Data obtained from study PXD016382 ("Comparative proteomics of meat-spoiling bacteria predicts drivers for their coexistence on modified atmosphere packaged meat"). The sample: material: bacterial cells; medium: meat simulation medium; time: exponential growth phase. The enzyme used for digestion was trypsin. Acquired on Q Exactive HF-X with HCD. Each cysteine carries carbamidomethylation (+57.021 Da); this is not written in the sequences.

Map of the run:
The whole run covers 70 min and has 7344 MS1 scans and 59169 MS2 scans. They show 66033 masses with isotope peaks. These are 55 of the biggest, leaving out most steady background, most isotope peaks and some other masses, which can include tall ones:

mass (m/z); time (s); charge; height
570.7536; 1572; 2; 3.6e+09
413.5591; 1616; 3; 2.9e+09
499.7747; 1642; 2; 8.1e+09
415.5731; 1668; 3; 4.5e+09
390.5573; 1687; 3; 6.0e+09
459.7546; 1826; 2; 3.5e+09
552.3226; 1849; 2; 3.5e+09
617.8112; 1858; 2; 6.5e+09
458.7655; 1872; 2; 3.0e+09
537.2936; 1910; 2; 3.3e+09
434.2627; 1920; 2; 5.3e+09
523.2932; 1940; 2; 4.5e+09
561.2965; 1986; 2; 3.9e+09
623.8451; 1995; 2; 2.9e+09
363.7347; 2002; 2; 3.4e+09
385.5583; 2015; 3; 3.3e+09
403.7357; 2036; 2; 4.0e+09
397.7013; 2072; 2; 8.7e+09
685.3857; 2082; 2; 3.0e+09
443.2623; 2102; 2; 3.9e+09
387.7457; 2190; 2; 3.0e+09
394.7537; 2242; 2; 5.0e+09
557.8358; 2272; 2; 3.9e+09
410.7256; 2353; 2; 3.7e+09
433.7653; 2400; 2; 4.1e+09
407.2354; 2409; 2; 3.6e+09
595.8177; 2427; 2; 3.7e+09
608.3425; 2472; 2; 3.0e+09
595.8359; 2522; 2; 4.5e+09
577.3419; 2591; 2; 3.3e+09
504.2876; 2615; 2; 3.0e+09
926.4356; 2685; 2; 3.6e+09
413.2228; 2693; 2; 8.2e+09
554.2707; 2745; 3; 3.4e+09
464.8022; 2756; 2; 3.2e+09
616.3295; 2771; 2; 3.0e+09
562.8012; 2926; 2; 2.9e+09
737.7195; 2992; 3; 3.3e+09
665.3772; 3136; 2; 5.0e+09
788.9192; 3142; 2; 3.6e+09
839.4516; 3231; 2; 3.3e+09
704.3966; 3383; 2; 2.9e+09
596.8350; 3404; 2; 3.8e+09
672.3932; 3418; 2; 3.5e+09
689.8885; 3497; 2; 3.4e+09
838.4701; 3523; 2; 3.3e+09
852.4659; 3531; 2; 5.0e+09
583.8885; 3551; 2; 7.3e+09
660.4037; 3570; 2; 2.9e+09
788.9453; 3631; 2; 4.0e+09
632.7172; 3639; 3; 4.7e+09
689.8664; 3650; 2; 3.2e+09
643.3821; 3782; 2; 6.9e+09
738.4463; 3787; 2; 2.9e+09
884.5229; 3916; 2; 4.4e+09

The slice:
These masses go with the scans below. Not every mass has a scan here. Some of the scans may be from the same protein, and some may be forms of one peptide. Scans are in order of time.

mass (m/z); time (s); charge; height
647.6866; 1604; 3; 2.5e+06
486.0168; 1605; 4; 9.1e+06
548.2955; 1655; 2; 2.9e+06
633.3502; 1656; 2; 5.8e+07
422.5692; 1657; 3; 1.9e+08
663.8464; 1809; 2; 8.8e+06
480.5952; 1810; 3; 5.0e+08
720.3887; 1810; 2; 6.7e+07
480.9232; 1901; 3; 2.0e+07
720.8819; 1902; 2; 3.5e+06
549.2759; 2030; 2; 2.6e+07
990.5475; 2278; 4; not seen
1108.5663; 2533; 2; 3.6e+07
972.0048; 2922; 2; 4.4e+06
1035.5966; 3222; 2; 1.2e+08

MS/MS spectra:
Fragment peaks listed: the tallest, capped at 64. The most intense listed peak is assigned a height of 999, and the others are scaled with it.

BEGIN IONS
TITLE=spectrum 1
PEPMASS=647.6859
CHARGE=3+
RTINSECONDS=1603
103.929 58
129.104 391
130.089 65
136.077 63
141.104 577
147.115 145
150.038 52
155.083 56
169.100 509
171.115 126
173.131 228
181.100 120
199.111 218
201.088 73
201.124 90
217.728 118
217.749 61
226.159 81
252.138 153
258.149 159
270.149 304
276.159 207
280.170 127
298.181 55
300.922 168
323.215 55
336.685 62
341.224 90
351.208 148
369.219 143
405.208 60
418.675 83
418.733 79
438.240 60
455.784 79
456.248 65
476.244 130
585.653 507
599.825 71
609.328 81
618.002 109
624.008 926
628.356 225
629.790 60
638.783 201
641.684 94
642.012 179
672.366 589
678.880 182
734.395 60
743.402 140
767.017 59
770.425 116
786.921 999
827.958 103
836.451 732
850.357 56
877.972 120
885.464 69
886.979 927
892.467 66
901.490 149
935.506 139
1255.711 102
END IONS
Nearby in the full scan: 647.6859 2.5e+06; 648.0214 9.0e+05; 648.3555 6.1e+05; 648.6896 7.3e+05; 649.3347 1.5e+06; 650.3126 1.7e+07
Peak identities: 147.12 -> y(1) +K; 276.16 -> y(2) +E; 405.21 -> y(3) +E; 476.24 -> y(4) +A; 672.37 -> y(6) +PV; 336.69 -> y(6)^2; 1255.71 -> y(11); 628.36 -> y(11)^2; 678.88 -> y(12)^2 +T; 743.40 -> y(13)^2 +E; 786.92 -> y(14)^2 +S; 836.45 -> y(15)^2 +V; 886.98 -> y(16)^2 +T; 935.51 -> y(17)^2 +P; 624.01 -> y(17)^3; 169.10 -> b(2) +AP; 270.15 -> b(3) +T; 369.22 -> b(4) +V; 456.25 -> b(5) +S; 129.10 -> y(1)-18; 130.09 -> y(1)-17; 258.15 -> y(2)-18; 734.40 -> y(13)-18^2; 877.97 -> y(16)-18^2; 252.14 -> b(3)-18; 351.21 -> b(4)-18; 438.24 -> b(5)-18; 141.10 -> a(2); 341.22 -> a(4); 641.68 -> parent-18^3; 642.01 -> parent-17^3; 171.12 -> internal VA; 173.13 -> internal TV-28; 181.10 -> internal PT-18; 199.11 -> internal PT; 201.09 -> internal AE; 201.12 -> internal TV; 226.16 -> internal PK; 280.17 -> internal PTV-18; 298.18 -> internal PTV
Proposed peptides: {"APTVSETPKETKPVAEEK": "very strong"}
From: Endopeptidase p60 (CNY62_03815, A0A1D2L2U8)

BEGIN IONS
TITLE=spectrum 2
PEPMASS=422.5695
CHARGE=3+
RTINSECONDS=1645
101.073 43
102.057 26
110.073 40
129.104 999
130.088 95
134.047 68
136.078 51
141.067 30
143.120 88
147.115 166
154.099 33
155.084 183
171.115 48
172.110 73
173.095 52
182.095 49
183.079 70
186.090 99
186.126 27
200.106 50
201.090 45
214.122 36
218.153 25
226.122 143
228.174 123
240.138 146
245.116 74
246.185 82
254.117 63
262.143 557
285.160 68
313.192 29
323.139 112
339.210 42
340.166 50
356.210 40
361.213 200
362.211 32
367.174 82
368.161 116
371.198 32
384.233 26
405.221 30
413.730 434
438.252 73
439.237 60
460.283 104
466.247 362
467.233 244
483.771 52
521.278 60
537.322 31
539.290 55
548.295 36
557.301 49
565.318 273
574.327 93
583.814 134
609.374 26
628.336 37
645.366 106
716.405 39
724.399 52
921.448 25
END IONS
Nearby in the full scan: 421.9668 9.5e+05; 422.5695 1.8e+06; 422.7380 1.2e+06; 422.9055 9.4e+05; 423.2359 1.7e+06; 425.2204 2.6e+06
Peak identities: 147.12 -> y(1) +K; 246.19 -> y(2) +V; 609.37 -> y(5) +TYV; 724.40 -> y(6) +D; 483.77 -> y(8)^2 +NK; 548.30 -> y(9)^2 +E; 583.81 -> y(10)^2 +A; 171.12 -> b(2) +VA; 921.45 -> b(8); 129.10 -> y(1)-18; 130.09 -> y(1)-17; 228.17 -> y(2)-18; 539.29 -> y(9)-18^2; 143.12 -> a(2); 102.06 -> immonium E; 136.08 -> immonium Y
Proposed peptides: {"VAENKDTYVVK": "strong"}
From: Endopeptidase p60 (CNY62_03815, A0A1D2L2U8)

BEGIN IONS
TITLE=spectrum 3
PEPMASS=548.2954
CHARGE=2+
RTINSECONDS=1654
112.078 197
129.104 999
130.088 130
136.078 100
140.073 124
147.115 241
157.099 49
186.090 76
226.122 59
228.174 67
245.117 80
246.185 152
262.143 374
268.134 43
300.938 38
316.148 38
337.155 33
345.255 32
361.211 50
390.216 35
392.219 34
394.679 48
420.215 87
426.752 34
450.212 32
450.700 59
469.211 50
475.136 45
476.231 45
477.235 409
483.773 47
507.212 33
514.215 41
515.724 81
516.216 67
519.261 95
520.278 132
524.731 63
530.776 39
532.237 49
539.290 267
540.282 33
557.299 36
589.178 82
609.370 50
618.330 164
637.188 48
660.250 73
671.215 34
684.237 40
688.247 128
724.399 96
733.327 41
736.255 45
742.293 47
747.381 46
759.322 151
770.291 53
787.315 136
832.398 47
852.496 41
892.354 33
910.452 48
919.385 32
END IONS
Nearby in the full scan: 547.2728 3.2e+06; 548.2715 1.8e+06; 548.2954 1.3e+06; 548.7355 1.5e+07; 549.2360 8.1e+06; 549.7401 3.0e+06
Relative to scan 2, this peptide measures about 170.11 Da lighter. The two peak together, so the shorter may have broken off the longer in the ion source. The peaks in common include that scan's y(1), y(2), y(5), y(6) and y(8)^2.
Peak identities: 147.12 -> y(1) +K; 246.19 -> y(2) +V; 345.26 -> y(3) +V; 609.37 -> y(5) +TY; 724.40 -> y(6) +D; 852.50 -> y(7) +K; 426.75 -> y(7)^2; 483.77 -> y(8)^2 +N; 129.10 -> y(1)-18; 130.09 -> y(1)-17; 228.17 -> y(2)-18; 469.21 -> b(4)-18; 733.33 -> b(6)-18; 832.40 -> b(7)-18; 539.29 -> parent-18^2; 136.08 -> immonium Y
Proposed peptides: {"ENKDTYVVK": "very strong"}
From: Endopeptidase p60 (CNY62_03815, A0A1D2L2U8)

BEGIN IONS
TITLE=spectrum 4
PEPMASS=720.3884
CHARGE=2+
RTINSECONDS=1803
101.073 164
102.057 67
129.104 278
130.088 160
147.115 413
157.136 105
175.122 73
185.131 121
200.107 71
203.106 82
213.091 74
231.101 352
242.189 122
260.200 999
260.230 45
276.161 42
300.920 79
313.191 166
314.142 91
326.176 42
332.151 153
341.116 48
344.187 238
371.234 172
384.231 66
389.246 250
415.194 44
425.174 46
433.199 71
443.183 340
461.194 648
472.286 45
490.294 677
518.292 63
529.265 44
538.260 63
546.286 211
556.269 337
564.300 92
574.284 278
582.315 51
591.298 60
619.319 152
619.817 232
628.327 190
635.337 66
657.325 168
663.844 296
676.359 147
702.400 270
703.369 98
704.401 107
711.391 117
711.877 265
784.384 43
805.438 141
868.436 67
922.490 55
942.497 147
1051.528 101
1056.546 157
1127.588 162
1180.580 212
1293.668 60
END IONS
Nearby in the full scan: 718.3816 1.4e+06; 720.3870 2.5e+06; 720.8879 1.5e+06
Peak identities: 147.12 -> y(1) +K; 260.20 -> y(2) +L; 389.25 -> y(3) +E; 518.29 -> y(4) +E; 704.40 -> y(6) +SV; 805.44 -> y(7) +T; 942.50 -> y(8) +H; 1056.55 -> y(9) +N; 1127.59 -> y(10) +A; 564.30 -> y(10)^2; 628.33 -> y(11)^2 +Q; 663.84 -> y(12)^2 +A; 185.13 -> b(2) +IA; 313.19 -> b(3) +Q; 384.23 -> b(4) +A; 635.34 -> b(6) +NH; 922.49 -> b(9) +TSV; 1051.53 -> b(10) +E; 1180.58 -> b(11) +E; 1293.67 -> b(12) +L; 129.10 -> y(1)-18; 130.09 -> y(1)-17; 242.19 -> y(2)-18; 371.23 -> y(3)-18; 344.19 -> y(6)-17^2; 619.32 -> y(11)-18^2; 619.82 -> y(11)-17^2; 157.14 -> a(2); 711.39 -> parent-18^2; 711.88 -> parent-17^2; 200.11 -> internal AQ; 101.07 -> immonium Q; 102.06 -> immonium E
Proposed peptides: {"IAQANHTSVEELK": "very strong"}
From: Endopeptidase p60 (CNY62_03815, A0A1D2L2U8)

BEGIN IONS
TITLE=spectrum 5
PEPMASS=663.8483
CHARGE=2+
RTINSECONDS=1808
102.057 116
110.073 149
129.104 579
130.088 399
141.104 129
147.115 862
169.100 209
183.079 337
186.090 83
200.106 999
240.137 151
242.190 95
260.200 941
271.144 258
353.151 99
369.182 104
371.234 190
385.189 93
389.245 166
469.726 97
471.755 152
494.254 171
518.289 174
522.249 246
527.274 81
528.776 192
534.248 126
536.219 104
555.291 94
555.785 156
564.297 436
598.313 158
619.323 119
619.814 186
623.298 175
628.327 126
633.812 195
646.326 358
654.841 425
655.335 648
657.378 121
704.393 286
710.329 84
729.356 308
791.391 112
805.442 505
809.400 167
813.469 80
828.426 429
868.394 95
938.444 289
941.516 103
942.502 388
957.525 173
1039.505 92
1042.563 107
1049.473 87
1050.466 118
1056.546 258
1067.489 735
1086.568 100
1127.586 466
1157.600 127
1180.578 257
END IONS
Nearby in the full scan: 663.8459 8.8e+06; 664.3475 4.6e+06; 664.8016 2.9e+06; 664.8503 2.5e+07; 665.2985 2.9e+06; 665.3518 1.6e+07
Relative to scan 4, this peptide measures about 113.08 Da lighter. The two peak together, so the shorter may have broken off the longer in the ion source. Shared peaks include that scan's y(4), y(6), y(7), y(8), y(9), y(10), y(10)^2 and y(11)^2. Moved by the same mass: scan 4's b(3) to 200.11 (b(2) here), b(4) to 271.14 (b(3) here), b(6) to 522.25 (b(5) here), b(9) to 809.40 (b(8) here), b(10) to 938.44 (b(9) here).
Peak identities: 147.12 -> y(1) +K; 260.20 -> y(2) +L; 389.25 -> y(3) +E; 518.29 -> y(4) +E; 704.39 -> y(6) +SV; 805.44 -> y(7) +T; 942.50 -> y(8) +H; 471.76 -> y(8)^2; 1056.55 -> y(9) +N; 528.78 -> y(9)^2; 1127.59 -> y(10) +A; 564.30 -> y(10)^2; 628.33 -> y(11)^2 +Q; 200.11 -> b(2) +AQ; 271.14 -> b(3) +A; 385.19 -> b(4) +N; 522.25 -> b(5) +H; 623.30 -> b(6) +T; 710.33 -> b(7) +S; 809.40 -> b(8) +V; 938.44 -> b(9) +E; 469.73 -> b(9)^2; 1067.49 -> b(10) +E; 534.25 -> b(10)^2; 1180.58 -> b(11) +L; 129.10 -> y(1)-18; 130.09 -> y(1)-17; 242.19 -> y(2)-18; 371.23 -> y(3)-18; 555.29 -> y(10)-18^2; 555.79 -> y(10)-17^2; 619.32 -> y(11)-18^2; 619.81 -> y(11)-17^2; 183.08 -> b(2)-17; 791.39 -> b(8)-18; 1049.47 -> b(10)-18; 1050.47 -> b(10)-17; 494.25 -> a(5); 654.84 -> parent-18^2; 655.34 -> parent-17^2; 186.09 -> internal AN; 102.06 -> immonium E; 110.07 -> immonium H
Proposed peptides: {"AQANHTSVEELK": "very strong"}
From: Endopeptidase p60 (CNY62_03815, A0A1D2L2U8)

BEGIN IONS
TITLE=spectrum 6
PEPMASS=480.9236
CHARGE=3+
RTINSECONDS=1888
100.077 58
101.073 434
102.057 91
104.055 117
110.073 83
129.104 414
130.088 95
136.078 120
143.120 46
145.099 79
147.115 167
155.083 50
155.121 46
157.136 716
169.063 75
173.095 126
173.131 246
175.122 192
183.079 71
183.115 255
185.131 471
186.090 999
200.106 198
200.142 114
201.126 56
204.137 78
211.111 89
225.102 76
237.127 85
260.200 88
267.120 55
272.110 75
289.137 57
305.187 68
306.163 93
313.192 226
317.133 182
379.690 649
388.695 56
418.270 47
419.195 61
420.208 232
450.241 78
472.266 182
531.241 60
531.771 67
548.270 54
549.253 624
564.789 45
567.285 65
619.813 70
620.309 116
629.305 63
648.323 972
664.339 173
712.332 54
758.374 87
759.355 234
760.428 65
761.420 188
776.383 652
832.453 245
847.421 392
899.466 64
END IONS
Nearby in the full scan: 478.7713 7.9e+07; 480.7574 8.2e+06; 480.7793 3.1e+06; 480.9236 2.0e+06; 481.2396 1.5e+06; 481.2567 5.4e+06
Against scan 4, this peptide measures about 0.99 Da heavier. Shared peaks include scan 4's b(2), b(3), y(1) and y(2). Shifted by that mass, divided by the ion's charge: scan 4's y(10)^2 to 564.79, y(12)^2 to 664.34.
Peak identities: 147.12 -> y(1) +K; 260.20 -> y(2) +L; 564.79 -> y(10)^2; 664.34 -> y(12)^2 +AQ; 185.13 -> b(2) +IA; 313.19 -> b(3) +Q; 129.10 -> y(1)-18; 130.09 -> y(1)-17; 619.81 -> y(11)-18^2; 620.31 -> y(11)-17^2; 157.14 -> a(2); 101.07 -> immonium Q; 102.06 -> immonium E; 110.07 -> immonium H
Proposed peptides: {"IAQAN[+0.9840]HTSVEELK": "weak"}
From: Endopeptidase p60 (CNY62_03815, A0A1D2L2U8), if the peptide is right

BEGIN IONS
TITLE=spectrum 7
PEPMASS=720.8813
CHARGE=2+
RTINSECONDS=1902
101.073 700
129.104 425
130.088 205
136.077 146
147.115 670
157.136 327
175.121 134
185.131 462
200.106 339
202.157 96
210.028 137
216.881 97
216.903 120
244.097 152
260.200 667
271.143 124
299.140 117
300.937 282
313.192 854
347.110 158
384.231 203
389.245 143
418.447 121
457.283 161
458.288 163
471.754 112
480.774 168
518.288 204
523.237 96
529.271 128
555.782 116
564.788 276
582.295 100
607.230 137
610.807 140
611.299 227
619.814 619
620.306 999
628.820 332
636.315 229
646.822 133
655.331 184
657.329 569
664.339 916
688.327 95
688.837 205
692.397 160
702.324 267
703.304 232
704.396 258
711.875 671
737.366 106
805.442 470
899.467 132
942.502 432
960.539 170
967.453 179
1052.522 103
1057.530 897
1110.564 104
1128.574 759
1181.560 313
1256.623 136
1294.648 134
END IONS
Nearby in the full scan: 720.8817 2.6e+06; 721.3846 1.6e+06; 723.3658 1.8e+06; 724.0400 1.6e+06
Against scan 4, this peptide measures about 0.99 Da heavier. Shared peaks include scan 4's b(4), y(1), y(2), y(3), y(4), y(6), y(7) and y(8). Shifted by that mass: scan 4's b(6) to 636.32, b(10) to 1052.52, b(11) to 1181.56, b(12) to 1294.65, y(9) to 1057.53.
Peak identities: 147.12 -> y(1) +K; 260.20 -> y(2) +L; 389.25 -> y(3) +E; 518.29 -> y(4) +E; 704.40 -> y(6) +SV; 805.44 -> y(7) +T; 942.50 -> y(8) +H; 471.75 -> y(8)^2; 1057.53 -> y(9) +N[+0.9840]; 529.27 -> y(9)^2; 1128.57 -> y(10) +A; 564.79 -> y(10)^2; 1256.62 -> y(11) +Q; 628.82 -> y(11)^2; 664.34 -> y(12)^2 +A; 185.13 -> b(2) +IA; 313.19 -> b(3) +Q; 384.23 -> b(4) +A; 636.32 -> b(6) +N[+0.9840]H; 737.37 -> b(7) +T; 1052.52 -> b(10) +SVE; 1181.56 -> b(11) +E; 1294.65 -> b(12) +L; 129.10 -> y(1)-18; 130.09 -> y(1)-17; 1110.56 -> y(10)-18; 555.78 -> y(10)-18^2; 619.81 -> y(11)-18^2; 620.31 -> y(11)-17^2; 655.33 -> y(12)-18^2; 157.14 -> a(2); 711.88 -> parent-18^2; 200.11 -> internal AQ; 271.14 -> internal AQA; 101.07 -> immonium Q
Proposed peptides: {"IAQAN[+0.9840]HTSVEELK": "very strong"}
From: Endopeptidase p60 (CNY62_03815, A0A1D2L2U8)

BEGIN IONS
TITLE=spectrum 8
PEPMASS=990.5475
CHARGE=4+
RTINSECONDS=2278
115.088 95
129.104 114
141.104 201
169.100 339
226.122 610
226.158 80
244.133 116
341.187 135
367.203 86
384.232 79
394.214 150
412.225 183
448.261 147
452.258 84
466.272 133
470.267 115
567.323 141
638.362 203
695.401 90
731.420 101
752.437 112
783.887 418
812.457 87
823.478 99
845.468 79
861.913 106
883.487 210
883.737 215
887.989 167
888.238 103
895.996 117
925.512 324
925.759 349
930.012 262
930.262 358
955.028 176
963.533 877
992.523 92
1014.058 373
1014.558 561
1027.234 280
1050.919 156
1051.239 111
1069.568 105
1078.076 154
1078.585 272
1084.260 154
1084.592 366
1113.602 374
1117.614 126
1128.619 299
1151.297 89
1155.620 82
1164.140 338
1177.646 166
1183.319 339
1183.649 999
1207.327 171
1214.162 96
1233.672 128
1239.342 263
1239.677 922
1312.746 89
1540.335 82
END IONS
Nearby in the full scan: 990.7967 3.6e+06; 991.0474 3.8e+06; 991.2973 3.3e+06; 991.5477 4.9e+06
Peak identities: 1113.60 -> y(11); 1312.75 -> y(13) +AK; 963.53 -> y(19)^2; 1014.06 -> y(20)^2 +T; 1078.08 -> y(21)^2 +Q; 1128.62 -> y(22)^2 +T; 1164.14 -> y(23)^2 +A; 1084.26 -> y(32)^3; 1183.32 -> y(35)^3 +PTV; 1239.34 -> y(37)^3 +PA; 244.13 -> b(3) +GSV; 341.19 -> b(4) +P; 412.23 -> b(5) +A; 129.10 -> y(1)-18; 812.46 -> y(16)-17^2; 955.03 -> y(19)-17^2; 1069.57 -> y(21)-17^2; 1155.62 -> y(23)-17^2; 226.12 -> b(3)-18; 394.21 -> b(5)-18; 384.23 -> a(5); 367.20 -> internal PAPT; 466.27 -> internal PAPTV; 470.27 -> internal PTVTA; 567.32 -> internal PAPTVT; 1014.56 -> y(20)^2 13C; 1078.59 -> y(21)^2 13C; 1084.59 -> y(32)^3 13C; 1183.65 -> y(35)^3 13C; 1239.68 -> y(37)^3 13C
Proposed peptides: {"GSVPAPTVTAPKPTQTVATQTPSTQTVAKPSVSASTHTVK": "weak"}
From: Endopeptidase p60 (CNY62_03815, A0A1D2L2U8), if the peptide is right

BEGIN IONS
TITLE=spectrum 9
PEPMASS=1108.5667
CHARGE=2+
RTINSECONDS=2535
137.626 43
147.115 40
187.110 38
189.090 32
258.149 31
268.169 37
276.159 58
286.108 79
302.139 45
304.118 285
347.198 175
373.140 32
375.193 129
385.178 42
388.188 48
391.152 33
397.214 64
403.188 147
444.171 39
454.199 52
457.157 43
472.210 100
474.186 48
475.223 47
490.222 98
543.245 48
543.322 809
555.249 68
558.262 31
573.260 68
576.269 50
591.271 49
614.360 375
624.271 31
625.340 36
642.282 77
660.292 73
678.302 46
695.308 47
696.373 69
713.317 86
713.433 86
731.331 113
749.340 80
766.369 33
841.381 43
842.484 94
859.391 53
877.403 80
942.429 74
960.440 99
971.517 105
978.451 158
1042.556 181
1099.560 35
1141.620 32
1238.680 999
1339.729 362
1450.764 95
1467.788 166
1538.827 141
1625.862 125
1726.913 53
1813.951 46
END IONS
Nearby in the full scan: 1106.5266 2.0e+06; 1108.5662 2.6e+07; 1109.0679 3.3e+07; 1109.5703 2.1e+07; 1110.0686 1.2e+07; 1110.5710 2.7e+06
Peak identities: 147.12 -> y(1) +K; 276.16 -> y(2) +E; 347.20 -> y(3) +A; 543.32 -> y(5) +PV; 614.36 -> y(6) +A; 713.43 -> y(7) +V; 971.52 -> y(9) +EE; 1042.56 -> y(10) +A; 1141.62 -> y(11) +V; 1238.68 -> y(12) +P; 1339.73 -> y(13) +T; 1467.79 -> y(14) +Q; 1538.83 -> y(15) +A; 1625.86 -> y(16) +S; 1726.91 -> y(17) +T; 1813.95 -> y(18) +S; 189.09 -> b(2) +TS; 304.12 -> b(3) +D; 403.19 -> b(4) +V; 490.22 -> b(5) +S; 591.27 -> b(6) +T; 678.30 -> b(7) +S; 749.34 -> b(8) +A; 877.40 -> b(9) +Q; 978.45 -> b(10) +T; 258.15 -> y(2)-18; 1450.76 -> y(14)-17; 286.11 -> b(3)-18; 385.18 -> b(4)-18; 472.21 -> b(5)-18; 573.26 -> b(6)-18; 660.29 -> b(7)-18; 731.33 -> b(8)-18; 859.39 -> b(9)-18; 960.44 -> b(10)-18; 375.19 -> a(4); 1099.56 -> parent-18^2; 187.11 -> internal VS; 268.17 -> internal PVA; 302.14 -> internal SDV; 388.19 -> internal TSAQ; 397.21 -> internal PVAE
Proposed peptides: {"TSDVSTSAQTPVAEEVAPVAEK": "very strong"}
From: Endopeptidase p60 (CNY62_03815, A0A1D2L2U8)

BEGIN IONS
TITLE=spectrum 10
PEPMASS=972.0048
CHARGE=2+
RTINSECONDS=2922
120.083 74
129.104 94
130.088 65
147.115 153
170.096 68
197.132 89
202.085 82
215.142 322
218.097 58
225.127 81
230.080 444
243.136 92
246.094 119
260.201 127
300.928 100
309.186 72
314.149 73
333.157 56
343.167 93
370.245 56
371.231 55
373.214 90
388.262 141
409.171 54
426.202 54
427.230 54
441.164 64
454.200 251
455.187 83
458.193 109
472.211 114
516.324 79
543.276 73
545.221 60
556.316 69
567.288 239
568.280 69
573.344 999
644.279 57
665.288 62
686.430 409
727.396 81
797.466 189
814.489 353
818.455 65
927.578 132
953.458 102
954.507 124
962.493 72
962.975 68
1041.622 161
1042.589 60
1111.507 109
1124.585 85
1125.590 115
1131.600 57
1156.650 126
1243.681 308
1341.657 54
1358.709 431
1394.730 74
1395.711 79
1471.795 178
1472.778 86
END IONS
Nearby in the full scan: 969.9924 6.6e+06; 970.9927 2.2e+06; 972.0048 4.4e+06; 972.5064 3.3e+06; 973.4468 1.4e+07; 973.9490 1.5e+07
Peak identities: 147.12 -> y(1) +K; 260.20 -> y(2) +L; 388.26 -> y(3) +Q; 516.32 -> y(4) +Q; 573.34 -> y(5) +G; 686.43 -> y(6) +I; 814.49 -> y(7) +Q; 927.58 -> y(8) +I; 1041.62 -> y(9) +N; 1156.65 -> y(10) +D; 1243.68 -> y(11) +S; 1358.71 -> y(12) +D; 1471.80 -> y(13) +L; 243.14 -> b(2) +EI; 472.21 -> b(4) +N[+0.9840]N; 129.10 -> y(1)-18; 130.09 -> y(1)-17; 371.23 -> y(3)-17; 556.32 -> y(5)-17; 797.47 -> y(7)-17; 727.40 -> y(13)-18^2; 225.13 -> b(2)-18; 454.20 -> b(4)-18; 455.19 -> b(4)-17; 567.29 -> b(5)-18; 1111.51 -> b(10)-18; 215.14 -> a(2); 202.09 -> internal N[+0.9840]N-28; 230.08 -> internal N[+0.9840]N; 314.15 -> internal GQQ; 343.17 -> internal IN[+0.9840]N; 458.19 -> internal N[+0.9840]NLD
Proposed peptides: {"EIN[+0.9840]NLDSDNIQIGQQLK": "moderate", "EINN[+0.9840]LDSDNIQIGQQLK": "very weak"}
From: Endopeptidase p60 (CNY62_03815, A0A1D2L2U8)

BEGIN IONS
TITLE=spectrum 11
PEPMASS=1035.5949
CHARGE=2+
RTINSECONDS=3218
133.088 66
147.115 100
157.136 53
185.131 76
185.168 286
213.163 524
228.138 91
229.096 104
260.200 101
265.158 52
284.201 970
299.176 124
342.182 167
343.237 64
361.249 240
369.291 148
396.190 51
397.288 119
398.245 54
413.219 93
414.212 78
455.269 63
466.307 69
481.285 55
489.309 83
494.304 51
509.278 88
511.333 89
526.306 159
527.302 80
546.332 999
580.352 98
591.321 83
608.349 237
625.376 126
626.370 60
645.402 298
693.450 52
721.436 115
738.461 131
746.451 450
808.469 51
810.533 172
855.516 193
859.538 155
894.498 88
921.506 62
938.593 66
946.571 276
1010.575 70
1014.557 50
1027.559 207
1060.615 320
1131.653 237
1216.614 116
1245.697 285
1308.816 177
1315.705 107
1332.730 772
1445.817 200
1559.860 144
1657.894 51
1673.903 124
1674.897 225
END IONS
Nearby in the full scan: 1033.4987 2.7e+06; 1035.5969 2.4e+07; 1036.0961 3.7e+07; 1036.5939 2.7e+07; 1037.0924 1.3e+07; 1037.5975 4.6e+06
Peak identities: 147.12 -> y(1) +K; 260.20 -> y(2) +L; 361.25 -> y(3) +T; 489.31 -> y(4) +Q; 546.33 -> y(5) +G; 645.40 -> y(6) +V; 746.45 -> y(7) +T; 859.54 -> y(8) +L; 946.57 -> y(9) +S; 1060.62 -> y(10) +N; 1131.65 -> y(11) +A; 1245.70 -> y(12) +N; 1332.73 -> y(13) +S; 1445.82 -> y(14) +L; 1559.86 -> y(15) +N; 1673.90 -> y(16) +N; 213.16 -> b(2) +LV; 284.20 -> b(3) +A; 397.29 -> b(4) +L; 511.33 -> b(5) +N; 625.38 -> b(6) +N; 738.46 -> b(7) +L; 1010.58 -> b(10) +SNA; 343.24 -> y(3)-18; 1315.71 -> y(13)-17; 494.30 -> b(5)-17; 608.35 -> b(6)-17; 721.44 -> b(7)-17; 808.47 -> b(8)-17; 185.17 -> a(2); 369.29 -> a(4); 157.14 -> internal AL-28; 185.13 -> internal AL; 228.14 -> internal LN; 229.10 -> internal NN; 299.18 -> internal ALN; 342.18 -> internal LNN; 398.25 -> internal VALN; 413.22 -> internal ALNN; 455.27 -> internal LNNL; 1674.90 -> y(16) 13C
Proposed peptides: {"LVALNNLSNANSLTVGQTLK": "very strong"}
From: Endopeptidase p60 (CNY62_03815, A0A1D2L2U8)

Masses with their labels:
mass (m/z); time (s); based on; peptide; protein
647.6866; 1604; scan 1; APTVSETPKETKPVAEEK; Endopeptidase p60 (A0A1D2L2U8)
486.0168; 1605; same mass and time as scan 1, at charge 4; APTVSETPKETKPVAEEK; Endopeptidase p60 (A0A1D2L2U8)
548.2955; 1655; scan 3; ENKDTYVVK; Endopeptidase p60 (A0A1D2L2U8)
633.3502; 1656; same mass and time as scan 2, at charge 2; VAENKDTYVVK; Endopeptidase p60 (A0A1D2L2U8)
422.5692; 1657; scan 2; VAENKDTYVVK; Endopeptidase p60 (A0A1D2L2U8)
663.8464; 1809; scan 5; AQANHTSVEELK; Endopeptidase p60 (A0A1D2L2U8)
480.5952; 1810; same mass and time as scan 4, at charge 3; IAQANHTSVEELK; Endopeptidase p60 (A0A1D2L2U8)
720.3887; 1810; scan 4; IAQANHTSVEELK; Endopeptidase p60 (A0A1D2L2U8)
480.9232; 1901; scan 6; IAQAN[+0.9840]HTSVEELK (uncertain); Endopeptidase p60 (A0A1D2L2U8), if the peptide is right
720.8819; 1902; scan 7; IAQAN[+0.9840]HTSVEELK; Endopeptidase p60 (A0A1D2L2U8)
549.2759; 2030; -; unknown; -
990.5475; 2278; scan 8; GSVPAPTVTAPKPTQTVATQTPSTQTVAKPSVSASTHTVK (uncertain); Endopeptidase p60 (A0A1D2L2U8), if the peptide is right
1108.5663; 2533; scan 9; TSDVSTSAQTPVAEEVAPVAEK; Endopeptidase p60 (A0A1D2L2U8)
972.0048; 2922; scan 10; EIN[+0.9840]NLDSDNIQIGQQLK (site uncertain); Endopeptidase p60 (A0A1D2L2U8)
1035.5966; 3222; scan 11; LVALNNLSNANSLTVGQTLK; Endopeptidase p60 (A0A1D2L2U8)

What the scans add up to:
- Scans 1, 2, 3, 4, 5, 7, 9, 10 and 11: 8 peptides of Endopeptidase p60 (CNY62_03815, A0A1D2L2U8). These scans cover residues 54-81, 89-101, 135-156, 282-299 and 333-352 of its 593 residues. Scans 6 and 8 may belong here too.